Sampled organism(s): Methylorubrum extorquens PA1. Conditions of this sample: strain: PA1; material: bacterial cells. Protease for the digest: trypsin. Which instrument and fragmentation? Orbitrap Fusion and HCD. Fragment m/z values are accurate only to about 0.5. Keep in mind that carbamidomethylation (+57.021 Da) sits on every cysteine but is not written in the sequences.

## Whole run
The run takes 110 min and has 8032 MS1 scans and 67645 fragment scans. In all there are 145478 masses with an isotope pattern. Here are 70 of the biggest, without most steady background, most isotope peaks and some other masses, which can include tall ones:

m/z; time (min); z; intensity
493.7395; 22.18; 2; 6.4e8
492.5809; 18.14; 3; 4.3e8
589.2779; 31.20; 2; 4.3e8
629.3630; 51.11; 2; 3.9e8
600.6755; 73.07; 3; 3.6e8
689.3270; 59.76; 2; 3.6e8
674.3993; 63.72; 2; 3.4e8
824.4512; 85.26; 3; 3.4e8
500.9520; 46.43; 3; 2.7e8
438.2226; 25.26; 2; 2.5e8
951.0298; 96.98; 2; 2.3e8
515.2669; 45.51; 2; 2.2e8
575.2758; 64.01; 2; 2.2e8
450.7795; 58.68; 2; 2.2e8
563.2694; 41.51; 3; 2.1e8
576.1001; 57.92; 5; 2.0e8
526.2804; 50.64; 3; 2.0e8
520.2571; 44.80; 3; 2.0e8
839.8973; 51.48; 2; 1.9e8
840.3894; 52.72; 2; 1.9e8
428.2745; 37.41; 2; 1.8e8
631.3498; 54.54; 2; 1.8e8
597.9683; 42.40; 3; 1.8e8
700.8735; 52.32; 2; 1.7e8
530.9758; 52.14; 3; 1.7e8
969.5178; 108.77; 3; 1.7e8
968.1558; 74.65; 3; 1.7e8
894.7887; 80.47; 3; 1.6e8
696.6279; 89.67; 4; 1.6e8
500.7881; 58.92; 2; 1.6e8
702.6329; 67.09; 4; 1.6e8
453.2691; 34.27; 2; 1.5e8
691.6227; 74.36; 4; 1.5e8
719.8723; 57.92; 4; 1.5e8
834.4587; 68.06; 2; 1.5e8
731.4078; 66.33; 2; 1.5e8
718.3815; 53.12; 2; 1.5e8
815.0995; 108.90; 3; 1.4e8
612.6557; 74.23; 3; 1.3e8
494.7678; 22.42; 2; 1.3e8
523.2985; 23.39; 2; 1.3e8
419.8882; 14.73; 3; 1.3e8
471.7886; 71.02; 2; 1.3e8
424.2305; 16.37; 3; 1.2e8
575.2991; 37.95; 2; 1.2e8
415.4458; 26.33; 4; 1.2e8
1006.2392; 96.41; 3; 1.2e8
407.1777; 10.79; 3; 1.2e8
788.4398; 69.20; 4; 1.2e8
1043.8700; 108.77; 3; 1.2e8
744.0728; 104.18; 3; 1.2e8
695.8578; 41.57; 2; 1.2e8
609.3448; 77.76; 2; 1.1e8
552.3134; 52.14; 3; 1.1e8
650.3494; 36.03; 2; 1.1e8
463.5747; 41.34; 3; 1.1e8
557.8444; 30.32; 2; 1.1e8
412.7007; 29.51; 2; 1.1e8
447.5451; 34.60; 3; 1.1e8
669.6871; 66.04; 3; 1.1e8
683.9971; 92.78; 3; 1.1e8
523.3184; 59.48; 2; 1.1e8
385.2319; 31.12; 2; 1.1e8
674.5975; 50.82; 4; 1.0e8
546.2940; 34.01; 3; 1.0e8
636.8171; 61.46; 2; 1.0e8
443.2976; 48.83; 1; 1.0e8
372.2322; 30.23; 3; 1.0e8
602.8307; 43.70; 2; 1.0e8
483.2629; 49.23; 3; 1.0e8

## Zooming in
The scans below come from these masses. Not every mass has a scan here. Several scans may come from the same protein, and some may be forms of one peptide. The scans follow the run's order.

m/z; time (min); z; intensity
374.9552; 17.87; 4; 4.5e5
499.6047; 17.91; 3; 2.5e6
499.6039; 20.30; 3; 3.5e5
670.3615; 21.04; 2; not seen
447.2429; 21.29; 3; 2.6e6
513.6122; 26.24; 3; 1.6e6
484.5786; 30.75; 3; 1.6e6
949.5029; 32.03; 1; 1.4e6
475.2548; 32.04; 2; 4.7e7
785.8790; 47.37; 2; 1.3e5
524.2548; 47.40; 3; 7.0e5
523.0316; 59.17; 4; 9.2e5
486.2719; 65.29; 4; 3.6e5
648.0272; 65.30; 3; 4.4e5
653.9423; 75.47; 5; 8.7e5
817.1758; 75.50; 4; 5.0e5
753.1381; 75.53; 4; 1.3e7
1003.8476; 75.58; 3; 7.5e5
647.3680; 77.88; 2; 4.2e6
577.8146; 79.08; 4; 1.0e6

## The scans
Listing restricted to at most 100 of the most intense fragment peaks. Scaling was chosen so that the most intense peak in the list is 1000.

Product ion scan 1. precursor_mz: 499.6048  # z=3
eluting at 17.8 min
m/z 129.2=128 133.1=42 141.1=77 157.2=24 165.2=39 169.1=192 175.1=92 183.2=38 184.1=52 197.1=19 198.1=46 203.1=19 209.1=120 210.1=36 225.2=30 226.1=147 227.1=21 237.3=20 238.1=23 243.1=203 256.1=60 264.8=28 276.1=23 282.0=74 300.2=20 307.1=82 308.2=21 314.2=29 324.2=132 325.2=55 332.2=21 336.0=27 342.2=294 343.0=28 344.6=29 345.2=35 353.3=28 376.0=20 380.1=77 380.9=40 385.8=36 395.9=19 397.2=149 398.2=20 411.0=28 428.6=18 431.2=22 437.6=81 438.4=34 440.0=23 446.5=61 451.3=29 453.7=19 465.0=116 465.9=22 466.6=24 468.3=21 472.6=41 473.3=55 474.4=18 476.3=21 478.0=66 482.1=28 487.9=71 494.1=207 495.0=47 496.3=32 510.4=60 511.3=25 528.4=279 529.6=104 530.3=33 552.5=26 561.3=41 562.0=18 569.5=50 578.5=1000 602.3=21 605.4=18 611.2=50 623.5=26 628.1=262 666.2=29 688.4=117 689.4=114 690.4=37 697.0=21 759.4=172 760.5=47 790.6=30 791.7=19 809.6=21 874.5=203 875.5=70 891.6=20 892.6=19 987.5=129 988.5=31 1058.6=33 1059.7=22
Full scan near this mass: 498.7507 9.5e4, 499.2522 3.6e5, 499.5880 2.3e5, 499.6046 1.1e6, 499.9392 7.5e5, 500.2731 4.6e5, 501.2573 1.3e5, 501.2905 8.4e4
Putative IDs:
  NKVPALN(+0.98)ACPQKR: secure, 99%
Matched peaks: 157.2: y1-H2O+ | 175.1: y1+ | 226.1: b2-NH3+ | 243.1: b2+ | 324.2: b3-H2O+ | 342.2: b3+ | 431.2: y3+ | 437.6: y7++ | 528.4: y4+ | 529.6: y4+ M+1 | 578.5: y10++ | 623.5: b6+ | 628.1: y11++ | 688.4: y5+ | 759.4: y6+ | 760.5: y6+ M+1 | 809.6: b8+ | 874.5: y7+ | 875.5: y7+ M+1 | 987.5: y8+ | 988.5: y8+ M+1 | 1058.6: y9+ | 1059.7: y9+ M+1

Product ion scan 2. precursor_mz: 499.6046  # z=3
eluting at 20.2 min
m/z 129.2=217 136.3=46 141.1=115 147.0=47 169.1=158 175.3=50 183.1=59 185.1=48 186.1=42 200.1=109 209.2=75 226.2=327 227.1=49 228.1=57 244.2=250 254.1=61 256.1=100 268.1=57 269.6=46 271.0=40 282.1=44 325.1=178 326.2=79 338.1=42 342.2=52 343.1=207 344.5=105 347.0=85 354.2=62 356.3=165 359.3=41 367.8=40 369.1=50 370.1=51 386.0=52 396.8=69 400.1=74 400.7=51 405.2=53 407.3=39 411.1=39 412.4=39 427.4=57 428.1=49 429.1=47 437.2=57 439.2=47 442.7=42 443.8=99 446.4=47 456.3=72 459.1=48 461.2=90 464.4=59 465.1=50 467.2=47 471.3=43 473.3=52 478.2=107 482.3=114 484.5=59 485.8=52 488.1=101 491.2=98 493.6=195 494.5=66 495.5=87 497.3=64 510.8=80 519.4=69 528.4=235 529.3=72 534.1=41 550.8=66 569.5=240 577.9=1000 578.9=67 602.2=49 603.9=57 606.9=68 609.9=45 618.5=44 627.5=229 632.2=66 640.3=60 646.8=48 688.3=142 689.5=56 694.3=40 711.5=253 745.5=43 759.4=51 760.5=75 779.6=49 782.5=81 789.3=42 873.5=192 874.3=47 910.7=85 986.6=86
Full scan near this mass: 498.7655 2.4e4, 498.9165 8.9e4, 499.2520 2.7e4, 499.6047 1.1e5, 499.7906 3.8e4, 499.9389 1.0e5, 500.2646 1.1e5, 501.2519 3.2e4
The same precursor as scan 1, but 2 min later. A modification may sit on another residue here, which would move the fragments between the two sites. Shared peaks include scan 1's y4+, y5+ and y6+.
Putative IDs:
  N(+0.98)KVPALNACPQKR: secure, 98%
Matched peaks: 226.2: b2-H2O+ | 244.2: b2+ | 256.1: b5++ | 343.1: b3+ | 405.2: b8++ | 528.4: y4+ | 577.9: y10++ | 627.5: y11++ | 688.3: y5+ | 689.5: y5+ M+1 | 759.4: y6+ | 873.5: y7+ | 874.3: y7+ M+1 | 986.6: y8+

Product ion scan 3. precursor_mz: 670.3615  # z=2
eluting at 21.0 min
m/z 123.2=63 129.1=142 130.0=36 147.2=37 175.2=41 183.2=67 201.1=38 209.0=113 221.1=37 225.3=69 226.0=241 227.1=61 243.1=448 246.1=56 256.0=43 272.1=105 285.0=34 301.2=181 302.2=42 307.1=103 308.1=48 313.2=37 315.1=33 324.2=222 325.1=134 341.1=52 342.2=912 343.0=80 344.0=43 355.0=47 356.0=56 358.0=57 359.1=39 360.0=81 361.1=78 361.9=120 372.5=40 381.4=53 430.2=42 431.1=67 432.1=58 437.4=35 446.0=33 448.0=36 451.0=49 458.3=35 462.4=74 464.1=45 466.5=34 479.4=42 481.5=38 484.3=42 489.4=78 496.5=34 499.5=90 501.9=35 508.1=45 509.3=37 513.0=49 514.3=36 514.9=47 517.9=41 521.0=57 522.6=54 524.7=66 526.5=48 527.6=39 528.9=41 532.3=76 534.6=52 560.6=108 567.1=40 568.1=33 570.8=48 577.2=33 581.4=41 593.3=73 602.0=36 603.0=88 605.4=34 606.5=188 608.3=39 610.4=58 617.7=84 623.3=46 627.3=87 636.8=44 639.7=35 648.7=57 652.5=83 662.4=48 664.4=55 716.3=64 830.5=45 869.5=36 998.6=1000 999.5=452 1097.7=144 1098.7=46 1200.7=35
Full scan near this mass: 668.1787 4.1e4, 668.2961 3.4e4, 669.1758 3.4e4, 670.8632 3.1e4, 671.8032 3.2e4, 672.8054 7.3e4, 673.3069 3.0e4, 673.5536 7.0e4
Compared with scan 1, the neutral mass is about 157.08 Da lighter. The peaks in common include scan 1's b2+, b3+ and b6+. Shifted by that mass: scan 1's y8+ to 830.5 (y7+ here).
Putative IDs:
  NKVPALNACPQK: secure, 99%
Matched peaks: 129.1: y1-H2O+ | 147.2: y1+ | 226.0: b2-NH3+ | 243.1: b2+ | 324.2: b3-H2O+ | 342.2: b3+ | 532.3: y4+ | 603.0: y5+ | 605.4: b6-H2O+ | 606.5: b6-NH3+ | 623.3: b6+ | 830.5: y7+ | 998.6: y9+ | 999.5: y9+ M+1 | 1097.7: y10+ | 1098.7: y10+ M+1

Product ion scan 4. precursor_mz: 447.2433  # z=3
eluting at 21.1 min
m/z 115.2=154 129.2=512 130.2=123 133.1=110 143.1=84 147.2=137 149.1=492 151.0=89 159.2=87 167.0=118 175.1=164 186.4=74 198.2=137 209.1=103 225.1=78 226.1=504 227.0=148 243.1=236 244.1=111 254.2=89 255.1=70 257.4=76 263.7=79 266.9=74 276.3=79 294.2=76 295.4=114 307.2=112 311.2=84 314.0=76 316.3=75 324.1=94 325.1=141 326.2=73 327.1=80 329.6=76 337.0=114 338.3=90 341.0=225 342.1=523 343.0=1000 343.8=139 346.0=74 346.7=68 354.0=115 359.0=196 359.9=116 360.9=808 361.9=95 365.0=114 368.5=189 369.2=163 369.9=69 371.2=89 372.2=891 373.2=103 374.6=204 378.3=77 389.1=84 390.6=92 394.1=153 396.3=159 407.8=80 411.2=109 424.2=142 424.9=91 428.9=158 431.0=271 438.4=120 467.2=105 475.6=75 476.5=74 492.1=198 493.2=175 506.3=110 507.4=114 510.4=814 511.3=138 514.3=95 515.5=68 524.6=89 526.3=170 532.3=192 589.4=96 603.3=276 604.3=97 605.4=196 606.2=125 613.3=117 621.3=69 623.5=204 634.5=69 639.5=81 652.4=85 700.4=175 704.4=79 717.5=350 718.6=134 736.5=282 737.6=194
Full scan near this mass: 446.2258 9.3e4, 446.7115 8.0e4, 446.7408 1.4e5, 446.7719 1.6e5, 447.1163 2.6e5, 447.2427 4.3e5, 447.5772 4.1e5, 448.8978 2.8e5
The same neutral mass as scan 3, in a different charge state and at about the same time. Shared peaks include that scan's b2+, b3+, b6+, y1+, y4+ and y5+.
Putative IDs:
  NKVPALNACPQK: secure, 99%
Matched peaks: 129.2: y1-H2O+ | 147.2: y1+ | 225.1: b2-H2O+ | 226.1: b2-NH3+ | 243.1: b2+ | 266.9: y4++ | 342.1: b3+ | 369.2: b7++ | 372.2: y3+ | 373.2: y3+ M+1 | 510.4: b5+ | 511.3: b5+ M+1 | 532.3: y4+ | 603.3: y5+ | 604.3: y5+ M+1 | 623.5: b6+ | 717.5: y6+ | 718.6: y6+ M+1

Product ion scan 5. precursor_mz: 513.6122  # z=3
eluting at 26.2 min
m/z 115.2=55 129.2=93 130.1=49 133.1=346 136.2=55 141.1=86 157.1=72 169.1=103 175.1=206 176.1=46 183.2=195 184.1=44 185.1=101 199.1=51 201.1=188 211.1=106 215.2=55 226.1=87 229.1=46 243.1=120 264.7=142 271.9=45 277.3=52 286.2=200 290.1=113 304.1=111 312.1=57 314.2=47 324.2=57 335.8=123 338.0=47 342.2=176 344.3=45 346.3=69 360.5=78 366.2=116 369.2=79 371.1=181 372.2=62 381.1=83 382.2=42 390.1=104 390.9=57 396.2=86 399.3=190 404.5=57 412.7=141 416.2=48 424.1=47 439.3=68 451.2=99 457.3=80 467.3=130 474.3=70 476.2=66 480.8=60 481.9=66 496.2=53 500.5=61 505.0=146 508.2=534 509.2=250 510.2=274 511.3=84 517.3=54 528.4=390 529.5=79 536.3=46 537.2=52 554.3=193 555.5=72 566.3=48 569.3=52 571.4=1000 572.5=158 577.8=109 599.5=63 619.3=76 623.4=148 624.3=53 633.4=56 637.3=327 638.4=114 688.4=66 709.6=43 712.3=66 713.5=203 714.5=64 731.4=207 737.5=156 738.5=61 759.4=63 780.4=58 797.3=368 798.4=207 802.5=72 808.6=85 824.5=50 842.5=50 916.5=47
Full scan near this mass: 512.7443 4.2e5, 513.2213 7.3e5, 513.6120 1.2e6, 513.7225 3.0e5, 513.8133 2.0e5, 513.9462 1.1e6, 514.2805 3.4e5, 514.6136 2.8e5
Compared with scan 1, the neutral mass is about 42.02 Da heavier. Recurring here: scan 1's b2+, b3+, b6+ and y1+. Shifted by that mass, divided by the ion's charge: scan 1's y7+ to 916.5, y10++ to 599.5.
Putative IDs:
  NKVPALNACPQK(+43.01)R: probable, 90%
Matched peaks: 175.1: y1+ | 215.2: a2+ | 243.1: b2+ | 286.2: y4++ | 324.2: b3-H2O+ | 342.2: b3+ | 346.3: y2+ | 366.2: y5++ | 369.2: b7++ | 439.3: b4+ | 474.3: y3+ | 510.2: b5+ | 511.3: b5+ M+1 | 554.3: y4-NH3+ | 555.5: y4-NH3+ M+1 | 571.4: y4+ | 572.5: y4+ M+1 | 599.5: y10++ | 623.4: b6+ | 624.3: b6+ M+1 | 731.4: y5+ | 737.5: b7+ | 738.5: b7+ M+1 | 802.5: y6+ | 808.6: b8+ | 916.5: y7+

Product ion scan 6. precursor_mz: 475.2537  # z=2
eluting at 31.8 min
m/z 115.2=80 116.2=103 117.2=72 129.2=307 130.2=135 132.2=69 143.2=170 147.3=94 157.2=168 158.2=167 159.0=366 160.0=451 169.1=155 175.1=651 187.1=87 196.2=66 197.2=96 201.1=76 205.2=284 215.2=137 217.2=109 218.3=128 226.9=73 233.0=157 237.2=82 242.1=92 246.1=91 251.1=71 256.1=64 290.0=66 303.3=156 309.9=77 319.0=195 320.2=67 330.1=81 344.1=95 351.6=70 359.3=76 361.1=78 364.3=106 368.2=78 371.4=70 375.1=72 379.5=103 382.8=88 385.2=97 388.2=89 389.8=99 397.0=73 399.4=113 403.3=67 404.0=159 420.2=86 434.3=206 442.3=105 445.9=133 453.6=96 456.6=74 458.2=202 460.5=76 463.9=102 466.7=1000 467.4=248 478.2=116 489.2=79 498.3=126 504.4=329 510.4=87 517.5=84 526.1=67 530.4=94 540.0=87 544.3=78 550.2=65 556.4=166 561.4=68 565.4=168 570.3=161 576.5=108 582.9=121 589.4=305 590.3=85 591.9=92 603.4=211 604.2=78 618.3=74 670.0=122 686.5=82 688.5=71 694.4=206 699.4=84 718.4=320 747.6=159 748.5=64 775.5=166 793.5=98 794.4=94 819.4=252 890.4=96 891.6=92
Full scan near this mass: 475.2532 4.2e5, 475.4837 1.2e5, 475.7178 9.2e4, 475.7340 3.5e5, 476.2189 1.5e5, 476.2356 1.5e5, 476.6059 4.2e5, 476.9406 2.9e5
Putative IDs:
  RVEGFWR: secure, 98%
Matched peaks: 129.2: a1+ | 157.2: y1-H2O+ | 159.0: immonium W | 175.1: y1+ | 368.2: b3-NH3+ | 385.2: b3+ | 442.3: b4+ | 466.7: precursor-H2O++ | 561.4: a5+ | 565.4: y4+ | 589.4: b5+ | 590.3: b5+ M+1 | 694.4: y5+ | 775.5: b6+ | 793.5: y6+

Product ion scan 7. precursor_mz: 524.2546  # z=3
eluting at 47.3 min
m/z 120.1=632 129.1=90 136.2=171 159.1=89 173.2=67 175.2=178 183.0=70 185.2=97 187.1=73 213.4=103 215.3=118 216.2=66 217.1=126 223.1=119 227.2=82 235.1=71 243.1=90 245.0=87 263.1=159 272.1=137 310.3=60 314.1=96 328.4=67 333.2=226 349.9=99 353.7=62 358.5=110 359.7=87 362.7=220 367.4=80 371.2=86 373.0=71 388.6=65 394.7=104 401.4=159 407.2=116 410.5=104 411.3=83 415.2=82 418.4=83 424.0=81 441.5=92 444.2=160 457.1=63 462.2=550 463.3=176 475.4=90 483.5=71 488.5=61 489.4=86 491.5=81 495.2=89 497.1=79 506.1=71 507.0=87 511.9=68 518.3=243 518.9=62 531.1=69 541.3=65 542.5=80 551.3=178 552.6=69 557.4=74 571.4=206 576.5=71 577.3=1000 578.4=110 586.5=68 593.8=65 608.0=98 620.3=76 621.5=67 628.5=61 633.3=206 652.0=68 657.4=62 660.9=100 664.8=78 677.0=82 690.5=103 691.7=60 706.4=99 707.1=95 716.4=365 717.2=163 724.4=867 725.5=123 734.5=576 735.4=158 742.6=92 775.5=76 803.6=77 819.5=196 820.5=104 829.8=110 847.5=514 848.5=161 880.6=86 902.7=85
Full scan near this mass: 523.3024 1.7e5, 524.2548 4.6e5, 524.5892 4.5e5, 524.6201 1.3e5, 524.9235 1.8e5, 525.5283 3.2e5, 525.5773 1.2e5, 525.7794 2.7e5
Putative IDs:
  SYRPETLFDETGR: secure, 99%
Matched peaks: 120.1: immonium F | 136.2: immonium Y | 175.2: y1+ | 333.2: y3+ | 362.7: y6++ | 407.2: b3+ | 444.2: y4-H2O+ | 462.2: y4+ | 463.3: y4+ M+1 | 518.3: precursor-H2O+++ | 577.3: y5+ | 578.4: y5+ M+1 | 633.3: b5+ | 660.9: y11++ | 716.4: b6-H2O+ | 717.2: b6-H2O+ M+1 | 724.4: y6+ | 725.5: y6+ M+1 | 734.5: b6+ | 735.4: b6+ M+1 | 742.6: y12++ | 847.5: b7+ | 848.5: b7+ M+1

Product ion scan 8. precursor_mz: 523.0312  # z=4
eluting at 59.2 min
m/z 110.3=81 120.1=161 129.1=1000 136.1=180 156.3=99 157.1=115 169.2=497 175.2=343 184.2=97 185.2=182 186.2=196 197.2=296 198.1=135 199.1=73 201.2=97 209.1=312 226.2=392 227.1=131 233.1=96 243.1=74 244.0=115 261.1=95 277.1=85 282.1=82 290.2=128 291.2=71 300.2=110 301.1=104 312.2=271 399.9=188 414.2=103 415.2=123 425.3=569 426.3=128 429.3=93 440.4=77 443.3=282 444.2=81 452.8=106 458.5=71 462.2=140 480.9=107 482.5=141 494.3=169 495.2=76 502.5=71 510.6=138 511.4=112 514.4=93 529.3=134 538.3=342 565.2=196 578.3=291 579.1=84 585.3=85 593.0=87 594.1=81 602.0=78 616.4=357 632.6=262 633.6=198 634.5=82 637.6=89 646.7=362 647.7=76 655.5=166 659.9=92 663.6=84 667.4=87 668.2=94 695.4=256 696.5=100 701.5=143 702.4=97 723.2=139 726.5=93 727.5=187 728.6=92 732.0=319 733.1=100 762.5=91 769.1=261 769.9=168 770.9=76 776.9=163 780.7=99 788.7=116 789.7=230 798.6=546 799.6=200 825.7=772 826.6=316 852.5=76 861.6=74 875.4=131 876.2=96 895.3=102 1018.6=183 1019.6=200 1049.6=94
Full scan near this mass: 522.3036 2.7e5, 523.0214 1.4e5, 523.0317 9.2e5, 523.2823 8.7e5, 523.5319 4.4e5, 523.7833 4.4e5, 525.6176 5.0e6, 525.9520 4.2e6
Putative IDs:
  DKPVIFAYHGYPYLIHR: secure, 99%
Matched peaks: 120.1: immonium F | 136.1: immonium Y | 157.1: y1-H2O+ or y2++ | 175.2: y1+ | 226.2: b2-H2O+ | 312.2: y2+ | 399.9: y6++ | 425.3: y3+ | 426.3: y3+ M+1 | 538.3: y4+ | 578.3: y9++ | 616.4: y15+++ | 646.7: b11++ | 659.9: y10++ | 701.5: y5+ | 769.1: y12++ | 798.6: y6+ | 799.6: y6+ M+1 | 825.7: y13++ | 1018.6: y8+

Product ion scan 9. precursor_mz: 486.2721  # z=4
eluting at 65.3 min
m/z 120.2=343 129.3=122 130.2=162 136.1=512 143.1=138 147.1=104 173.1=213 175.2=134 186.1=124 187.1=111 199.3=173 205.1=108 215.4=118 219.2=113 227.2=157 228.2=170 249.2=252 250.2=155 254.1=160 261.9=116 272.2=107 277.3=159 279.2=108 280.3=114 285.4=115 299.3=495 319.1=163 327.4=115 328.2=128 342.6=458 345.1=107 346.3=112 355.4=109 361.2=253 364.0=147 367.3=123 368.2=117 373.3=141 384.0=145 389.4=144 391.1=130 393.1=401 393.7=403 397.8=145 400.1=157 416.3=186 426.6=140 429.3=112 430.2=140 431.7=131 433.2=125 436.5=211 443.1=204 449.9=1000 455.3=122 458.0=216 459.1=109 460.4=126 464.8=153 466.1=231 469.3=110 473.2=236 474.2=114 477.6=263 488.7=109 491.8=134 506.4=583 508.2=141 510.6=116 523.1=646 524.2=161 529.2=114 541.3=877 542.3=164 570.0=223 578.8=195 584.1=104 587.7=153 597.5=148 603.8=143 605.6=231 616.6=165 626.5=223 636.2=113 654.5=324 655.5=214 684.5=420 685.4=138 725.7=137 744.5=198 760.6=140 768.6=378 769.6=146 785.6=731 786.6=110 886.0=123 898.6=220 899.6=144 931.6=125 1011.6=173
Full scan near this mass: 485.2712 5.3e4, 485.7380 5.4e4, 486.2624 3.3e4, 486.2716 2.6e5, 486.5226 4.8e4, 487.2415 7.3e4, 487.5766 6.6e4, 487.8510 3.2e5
Putative IDs:
  RPISSLNYLLTSHVWR: secure, 99%
Matched peaks: 136.1: immonium Y | 175.2: y1+ | 254.1: b2+ | 299.3: y4++ | 361.2: y2+ | 367.3: b3+ | 449.9: y7++ | 460.4: y3+ | 506.4: y8++ | 523.1: b9++ | 541.3: b5+ | 542.3: b5+ M+1 | 597.5: y4+ | 654.5: b6+ | 684.5: y5+ | 685.4: y5+ M+1 | 768.6: b7+ | 769.6: b7+ M+1 | 785.6: y6+ | 786.6: y6+ M+1 | 898.6: y7+ | 899.6: y7+ M+1 | 931.6: b8+ | 1011.6: y8+

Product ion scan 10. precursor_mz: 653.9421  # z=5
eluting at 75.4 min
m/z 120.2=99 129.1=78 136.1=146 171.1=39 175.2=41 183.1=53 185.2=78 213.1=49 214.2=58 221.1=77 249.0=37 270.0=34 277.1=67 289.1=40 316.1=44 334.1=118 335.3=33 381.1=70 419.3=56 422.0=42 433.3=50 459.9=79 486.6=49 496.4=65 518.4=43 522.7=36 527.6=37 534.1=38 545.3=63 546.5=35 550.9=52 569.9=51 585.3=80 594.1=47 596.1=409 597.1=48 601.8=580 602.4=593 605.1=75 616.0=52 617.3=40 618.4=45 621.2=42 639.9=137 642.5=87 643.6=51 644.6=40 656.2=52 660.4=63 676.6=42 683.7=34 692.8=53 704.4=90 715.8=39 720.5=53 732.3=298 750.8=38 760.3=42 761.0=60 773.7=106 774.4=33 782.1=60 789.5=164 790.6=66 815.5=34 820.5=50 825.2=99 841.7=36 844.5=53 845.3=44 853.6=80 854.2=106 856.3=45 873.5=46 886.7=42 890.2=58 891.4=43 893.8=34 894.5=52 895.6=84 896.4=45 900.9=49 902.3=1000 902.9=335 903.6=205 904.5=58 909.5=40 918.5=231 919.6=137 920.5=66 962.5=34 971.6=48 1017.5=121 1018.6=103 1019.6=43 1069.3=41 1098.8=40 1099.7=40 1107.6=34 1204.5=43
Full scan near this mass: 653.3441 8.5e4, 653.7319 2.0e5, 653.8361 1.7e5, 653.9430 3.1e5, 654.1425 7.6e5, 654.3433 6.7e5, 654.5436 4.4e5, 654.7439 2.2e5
Putative IDs:
  VRLTN(+0.98)GFEVIGYIPGEGHNLQEHSVVMIR: probable, 90%
Matched peaks: 120.2: immonium F | 136.1: immonium Y | 175.2: y1+ | 419.3: y3+ | 518.4: y4+ | 585.3: b5+ | 601.8: y16+++ | 617.3: y5+ | 642.5: b6+ | 704.4: y6+ | 732.3: y12++ or b13++ | 789.5: b7+ | 790.6: b7+ M+1 | 825.2: y14++ | 853.6: y15++ | 902.3: y16++ | 902.9: b17++ | 918.5: b8+ | 919.6: b8+ M+1 | 1017.5: b9+

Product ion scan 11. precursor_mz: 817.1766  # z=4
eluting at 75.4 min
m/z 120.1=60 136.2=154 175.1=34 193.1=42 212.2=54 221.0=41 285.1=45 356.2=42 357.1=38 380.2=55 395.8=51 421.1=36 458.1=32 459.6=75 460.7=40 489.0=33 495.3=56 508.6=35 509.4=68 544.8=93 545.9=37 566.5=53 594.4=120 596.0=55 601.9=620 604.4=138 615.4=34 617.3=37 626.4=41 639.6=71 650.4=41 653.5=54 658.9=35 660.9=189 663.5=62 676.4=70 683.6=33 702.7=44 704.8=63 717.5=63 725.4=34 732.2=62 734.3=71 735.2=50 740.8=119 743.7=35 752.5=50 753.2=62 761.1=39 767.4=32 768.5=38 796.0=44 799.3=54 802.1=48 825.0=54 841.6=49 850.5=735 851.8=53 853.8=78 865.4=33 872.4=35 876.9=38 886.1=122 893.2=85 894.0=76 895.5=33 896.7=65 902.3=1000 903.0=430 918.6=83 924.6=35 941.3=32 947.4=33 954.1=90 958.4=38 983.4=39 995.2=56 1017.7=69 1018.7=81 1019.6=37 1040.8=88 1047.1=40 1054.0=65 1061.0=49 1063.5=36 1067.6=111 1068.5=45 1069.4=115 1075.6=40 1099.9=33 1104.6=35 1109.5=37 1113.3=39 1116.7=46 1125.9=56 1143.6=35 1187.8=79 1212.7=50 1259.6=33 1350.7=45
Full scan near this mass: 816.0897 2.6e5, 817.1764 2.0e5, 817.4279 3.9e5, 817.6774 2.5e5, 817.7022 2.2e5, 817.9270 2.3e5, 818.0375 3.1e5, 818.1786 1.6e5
Same neutral mass as scan 10, in a different charge state and at about the same time. The peaks in common include that scan's b8+, y1+, y5+, y14++, y16++ and y16+++.
Putative IDs:
  VRLTN(+0.98)GFEVIGYIPGEGHNLQEHSVVMIR: probable, 85%
  none of these: outside chance, 15%
Matched peaks: 120.1: immonium F | 136.2: immonium Y | 175.1: y1+ | 594.4: b11++ | 601.9: y16+++ | 617.3: y5+ | 825.0: y14++ | 841.6: y7+ | 893.2: y16-H2O++ | 902.3: y16++ | 918.6: b8+ | 958.4: y17++ | 1187.8: b11+ | 1350.7: b12+

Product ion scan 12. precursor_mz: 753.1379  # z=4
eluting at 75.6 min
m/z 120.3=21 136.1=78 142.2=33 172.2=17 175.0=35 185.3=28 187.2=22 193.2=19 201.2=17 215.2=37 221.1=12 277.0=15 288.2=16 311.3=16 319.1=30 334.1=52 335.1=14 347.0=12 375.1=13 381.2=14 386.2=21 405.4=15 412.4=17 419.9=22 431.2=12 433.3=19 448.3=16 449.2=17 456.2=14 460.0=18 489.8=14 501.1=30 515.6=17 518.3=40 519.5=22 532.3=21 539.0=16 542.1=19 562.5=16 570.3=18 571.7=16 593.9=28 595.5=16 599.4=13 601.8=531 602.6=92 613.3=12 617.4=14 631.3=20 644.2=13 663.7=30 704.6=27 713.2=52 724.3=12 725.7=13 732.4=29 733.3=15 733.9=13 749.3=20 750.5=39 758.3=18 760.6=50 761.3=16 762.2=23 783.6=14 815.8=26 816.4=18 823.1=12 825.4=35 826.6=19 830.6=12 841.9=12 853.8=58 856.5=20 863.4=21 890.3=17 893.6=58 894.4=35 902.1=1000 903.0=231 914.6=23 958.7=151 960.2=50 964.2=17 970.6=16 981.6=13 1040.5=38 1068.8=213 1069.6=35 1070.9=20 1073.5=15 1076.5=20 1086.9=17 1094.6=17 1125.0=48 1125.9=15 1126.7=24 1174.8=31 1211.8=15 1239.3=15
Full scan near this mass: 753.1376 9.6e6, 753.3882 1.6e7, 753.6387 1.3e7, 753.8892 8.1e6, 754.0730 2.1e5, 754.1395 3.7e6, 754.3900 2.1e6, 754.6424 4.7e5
Relative to scan 10, the neutral mass is about 256.15 Da lighter. Recurring here: that scan's y1+, y4+, y6+, y16++ and y16+++. Moved by the same mass: scan 10's b6+ to 386.2 (b4+ here).
Putative IDs:
  LTNGFEVIGYIPGEGHNLQEHSVVMIR: secure, 99%
Matched peaks: 136.1: immonium Y | 175.0: y1+ | 187.2: a2+ | 215.2: b2+ | 386.2: b4+ | 518.3: y4+ | 601.8: y16+++ | 704.6: y6+ | 760.6: y13++ | 902.1: y16++ | 958.7: y17++ | 1068.8: y19++ | 1125.0: y20++ | 1174.8: y21++

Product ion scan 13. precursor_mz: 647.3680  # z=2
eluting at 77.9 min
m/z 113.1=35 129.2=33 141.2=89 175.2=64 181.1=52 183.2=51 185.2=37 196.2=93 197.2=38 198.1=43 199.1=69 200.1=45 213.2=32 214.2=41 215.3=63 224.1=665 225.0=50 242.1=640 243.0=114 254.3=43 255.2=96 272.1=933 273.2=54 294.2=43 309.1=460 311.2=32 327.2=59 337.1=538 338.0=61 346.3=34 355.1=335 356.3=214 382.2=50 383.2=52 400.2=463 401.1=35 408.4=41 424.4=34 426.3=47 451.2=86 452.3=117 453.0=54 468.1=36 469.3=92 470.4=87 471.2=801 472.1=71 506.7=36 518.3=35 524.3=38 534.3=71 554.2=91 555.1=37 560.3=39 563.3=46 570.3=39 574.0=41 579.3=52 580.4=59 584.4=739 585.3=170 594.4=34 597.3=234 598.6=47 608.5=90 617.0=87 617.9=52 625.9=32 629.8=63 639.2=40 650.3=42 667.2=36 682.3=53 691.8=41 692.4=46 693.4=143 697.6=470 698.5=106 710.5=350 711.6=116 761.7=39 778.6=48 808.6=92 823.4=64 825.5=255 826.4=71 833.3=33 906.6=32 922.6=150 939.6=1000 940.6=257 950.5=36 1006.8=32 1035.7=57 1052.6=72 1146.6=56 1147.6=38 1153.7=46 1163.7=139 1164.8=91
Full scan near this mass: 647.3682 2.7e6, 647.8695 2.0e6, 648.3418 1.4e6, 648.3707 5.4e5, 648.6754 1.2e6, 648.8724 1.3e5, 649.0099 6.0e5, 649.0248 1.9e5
Putative IDs:
  (+43.01)-PTINQLIAQPR: uncertain, 55%
  none of these: uncertain, 45%
Matched peaks: 113.1: a1+ | 141.2: b1+ | 175.2: y1+ | 214.2: a2+ | 224.1: b2-H2O+ | 242.1: b2+ | 254.3: y2-H2O+ | 255.2: y2-NH3+ | 272.1: y2+ | 327.2: a3+ | 337.1: b3-H2O+ | 355.1: b3+ | 383.2: y3-NH3+ | 400.2: y3+ | 401.1: y3+ M+1 | 451.2: b4-H2O+ | 452.3: b4-NH3+ | 469.3: b4+ | 471.2: y4+ | 472.1: y4+ M+1 | 579.3: b5-H2O+ | 580.4: b5-NH3+ | 584.4: y5+ | 585.3: y5+ M+1 | 597.3: b5+ | 692.4: b6-H2O+ | 693.4: b6-NH3+ | 697.6: y6+ | 698.5: y6+ M+1 | 710.5: b6+ | 711.6: b6+ M+1 | 823.4: b7+ | 825.5: y7+ | 826.4: y7+ M+1 | 922.6: y8-NH3+ | 939.6: y8+ | 940.6: y8+ M+1 | 1052.6: y9+ | 1153.7: y10+

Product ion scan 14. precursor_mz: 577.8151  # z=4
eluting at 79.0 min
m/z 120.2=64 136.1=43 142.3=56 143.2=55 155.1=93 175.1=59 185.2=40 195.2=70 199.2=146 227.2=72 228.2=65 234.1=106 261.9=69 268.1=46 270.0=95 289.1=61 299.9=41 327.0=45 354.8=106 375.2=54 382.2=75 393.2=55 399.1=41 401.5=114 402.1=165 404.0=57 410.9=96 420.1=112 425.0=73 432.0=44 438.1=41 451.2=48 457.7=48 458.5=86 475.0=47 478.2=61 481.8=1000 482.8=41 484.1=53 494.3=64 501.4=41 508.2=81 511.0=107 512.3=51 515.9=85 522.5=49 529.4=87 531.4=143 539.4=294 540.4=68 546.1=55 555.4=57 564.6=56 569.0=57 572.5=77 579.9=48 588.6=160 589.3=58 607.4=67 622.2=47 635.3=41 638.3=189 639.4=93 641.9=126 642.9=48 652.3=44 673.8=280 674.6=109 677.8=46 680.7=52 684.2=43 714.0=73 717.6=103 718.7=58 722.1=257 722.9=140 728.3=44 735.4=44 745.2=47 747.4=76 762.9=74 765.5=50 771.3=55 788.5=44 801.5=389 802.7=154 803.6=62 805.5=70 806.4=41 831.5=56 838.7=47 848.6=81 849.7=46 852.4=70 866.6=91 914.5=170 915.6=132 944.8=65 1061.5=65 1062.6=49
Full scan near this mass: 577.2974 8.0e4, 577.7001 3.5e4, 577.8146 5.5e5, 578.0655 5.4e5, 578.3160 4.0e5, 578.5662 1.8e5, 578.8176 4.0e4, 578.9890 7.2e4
Putative IDs:
  LLGHWGTTPGLNFIYVHLNR: secure, 99%
Matched peaks: 136.1: immonium Y | 175.1: y1+ | 199.2: a2+ | 227.2: b2+ | 270.0: y4++ | 289.1: y2+ | 402.1: y3+ | 481.8: y12+++ | 511.0: b10++ | 531.4: y8++ | 539.4: y4+ | 540.4: y4+ M+1 | 589.3: b5-H2O+ | 638.3: y5+ | 639.4: y5+ M+1 | 673.8: y11++ | 722.1: y12++ | 801.5: y6+ | 802.7: y6+ M+1 | 914.5: y7+ | 1061.5: y8+ | 1062.6: y8+ M+1

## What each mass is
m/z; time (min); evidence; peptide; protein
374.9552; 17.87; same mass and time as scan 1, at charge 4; NKVPALN(+0.98)ACPQKR; rpsL
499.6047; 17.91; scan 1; NKVPALN(+0.98)ACPQKR; rpsL
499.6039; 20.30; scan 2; N(+0.98)KVPALNACPQKR; rpsL
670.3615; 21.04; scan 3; NKVPALNACPQK; rpsL
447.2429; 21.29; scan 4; NKVPALNACPQK; rpsL
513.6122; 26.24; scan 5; NKVPALNACPQK(+43.01)R; rpsL
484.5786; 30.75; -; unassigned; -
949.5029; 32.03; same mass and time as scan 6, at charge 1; RVEGFWR; Probable phosphoketolase (A0AAX3WKR8)
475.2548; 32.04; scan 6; RVEGFWR; Probable phosphoketolase (A0AAX3WKR8)
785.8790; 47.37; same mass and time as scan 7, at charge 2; SYRPETLFDETGR; Probable phosphoketolase (A0AAX3WKR8)
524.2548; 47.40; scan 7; SYRPETLFDETGR; Probable phosphoketolase (A0AAX3WKR8)
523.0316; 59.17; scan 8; DKPVIFAYHGYPYLIHR; Probable phosphoketolase (A0AAX3WKR8)
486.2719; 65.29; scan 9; RPISSLNYLLTSHVWR; Probable phosphoketolase (A0AAX3WKR8)
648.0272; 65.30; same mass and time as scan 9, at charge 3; RPISSLNYLLTSHVWR; Probable phosphoketolase (A0AAX3WKR8)
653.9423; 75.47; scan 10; VRLTN(+0.98)GFEVIGYIPGEGHNLQEHSVVMIR; rpsL
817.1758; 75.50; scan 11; VRLTN(+0.98)GFEVIGYIPGEGHNLQEHSVVMIR; rpsL
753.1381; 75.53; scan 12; LTNGFEVIGYIPGEGHNLQEHSVVMIR; rpsL
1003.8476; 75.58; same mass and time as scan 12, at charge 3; LTNGFEVIGYIPGEGHNLQEHSVVMIR; rpsL
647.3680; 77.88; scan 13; (+43.01)-PTINQLIAQPR (uncertain); rpsL, if the peptide is right
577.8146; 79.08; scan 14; LLGHWGTTPGLNFIYVHLNR; Probable phosphoketolase (A0AAX3WKR8)

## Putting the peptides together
- Scans 1, 2, 3, 4, 5, 10, 11 and 12: 4 peptides of Small ribosomal subunit protein uS12 (rpsL, A9W4P6, Methylorubrum extorquens). These scans cover residues 19-31 and 55-83 of its 123 residues. Scan 13 may belong here too.
- Scans 6, 7, 8, 9 and 14: 5 peptides of Probable phosphoketolase (KEC54_03115, A0AAX3WKR8, Methylorubrum extorquens). These scans cover residues 62-81, 311-317, 342-354, 525-540 and 696-712 of its 811 residues.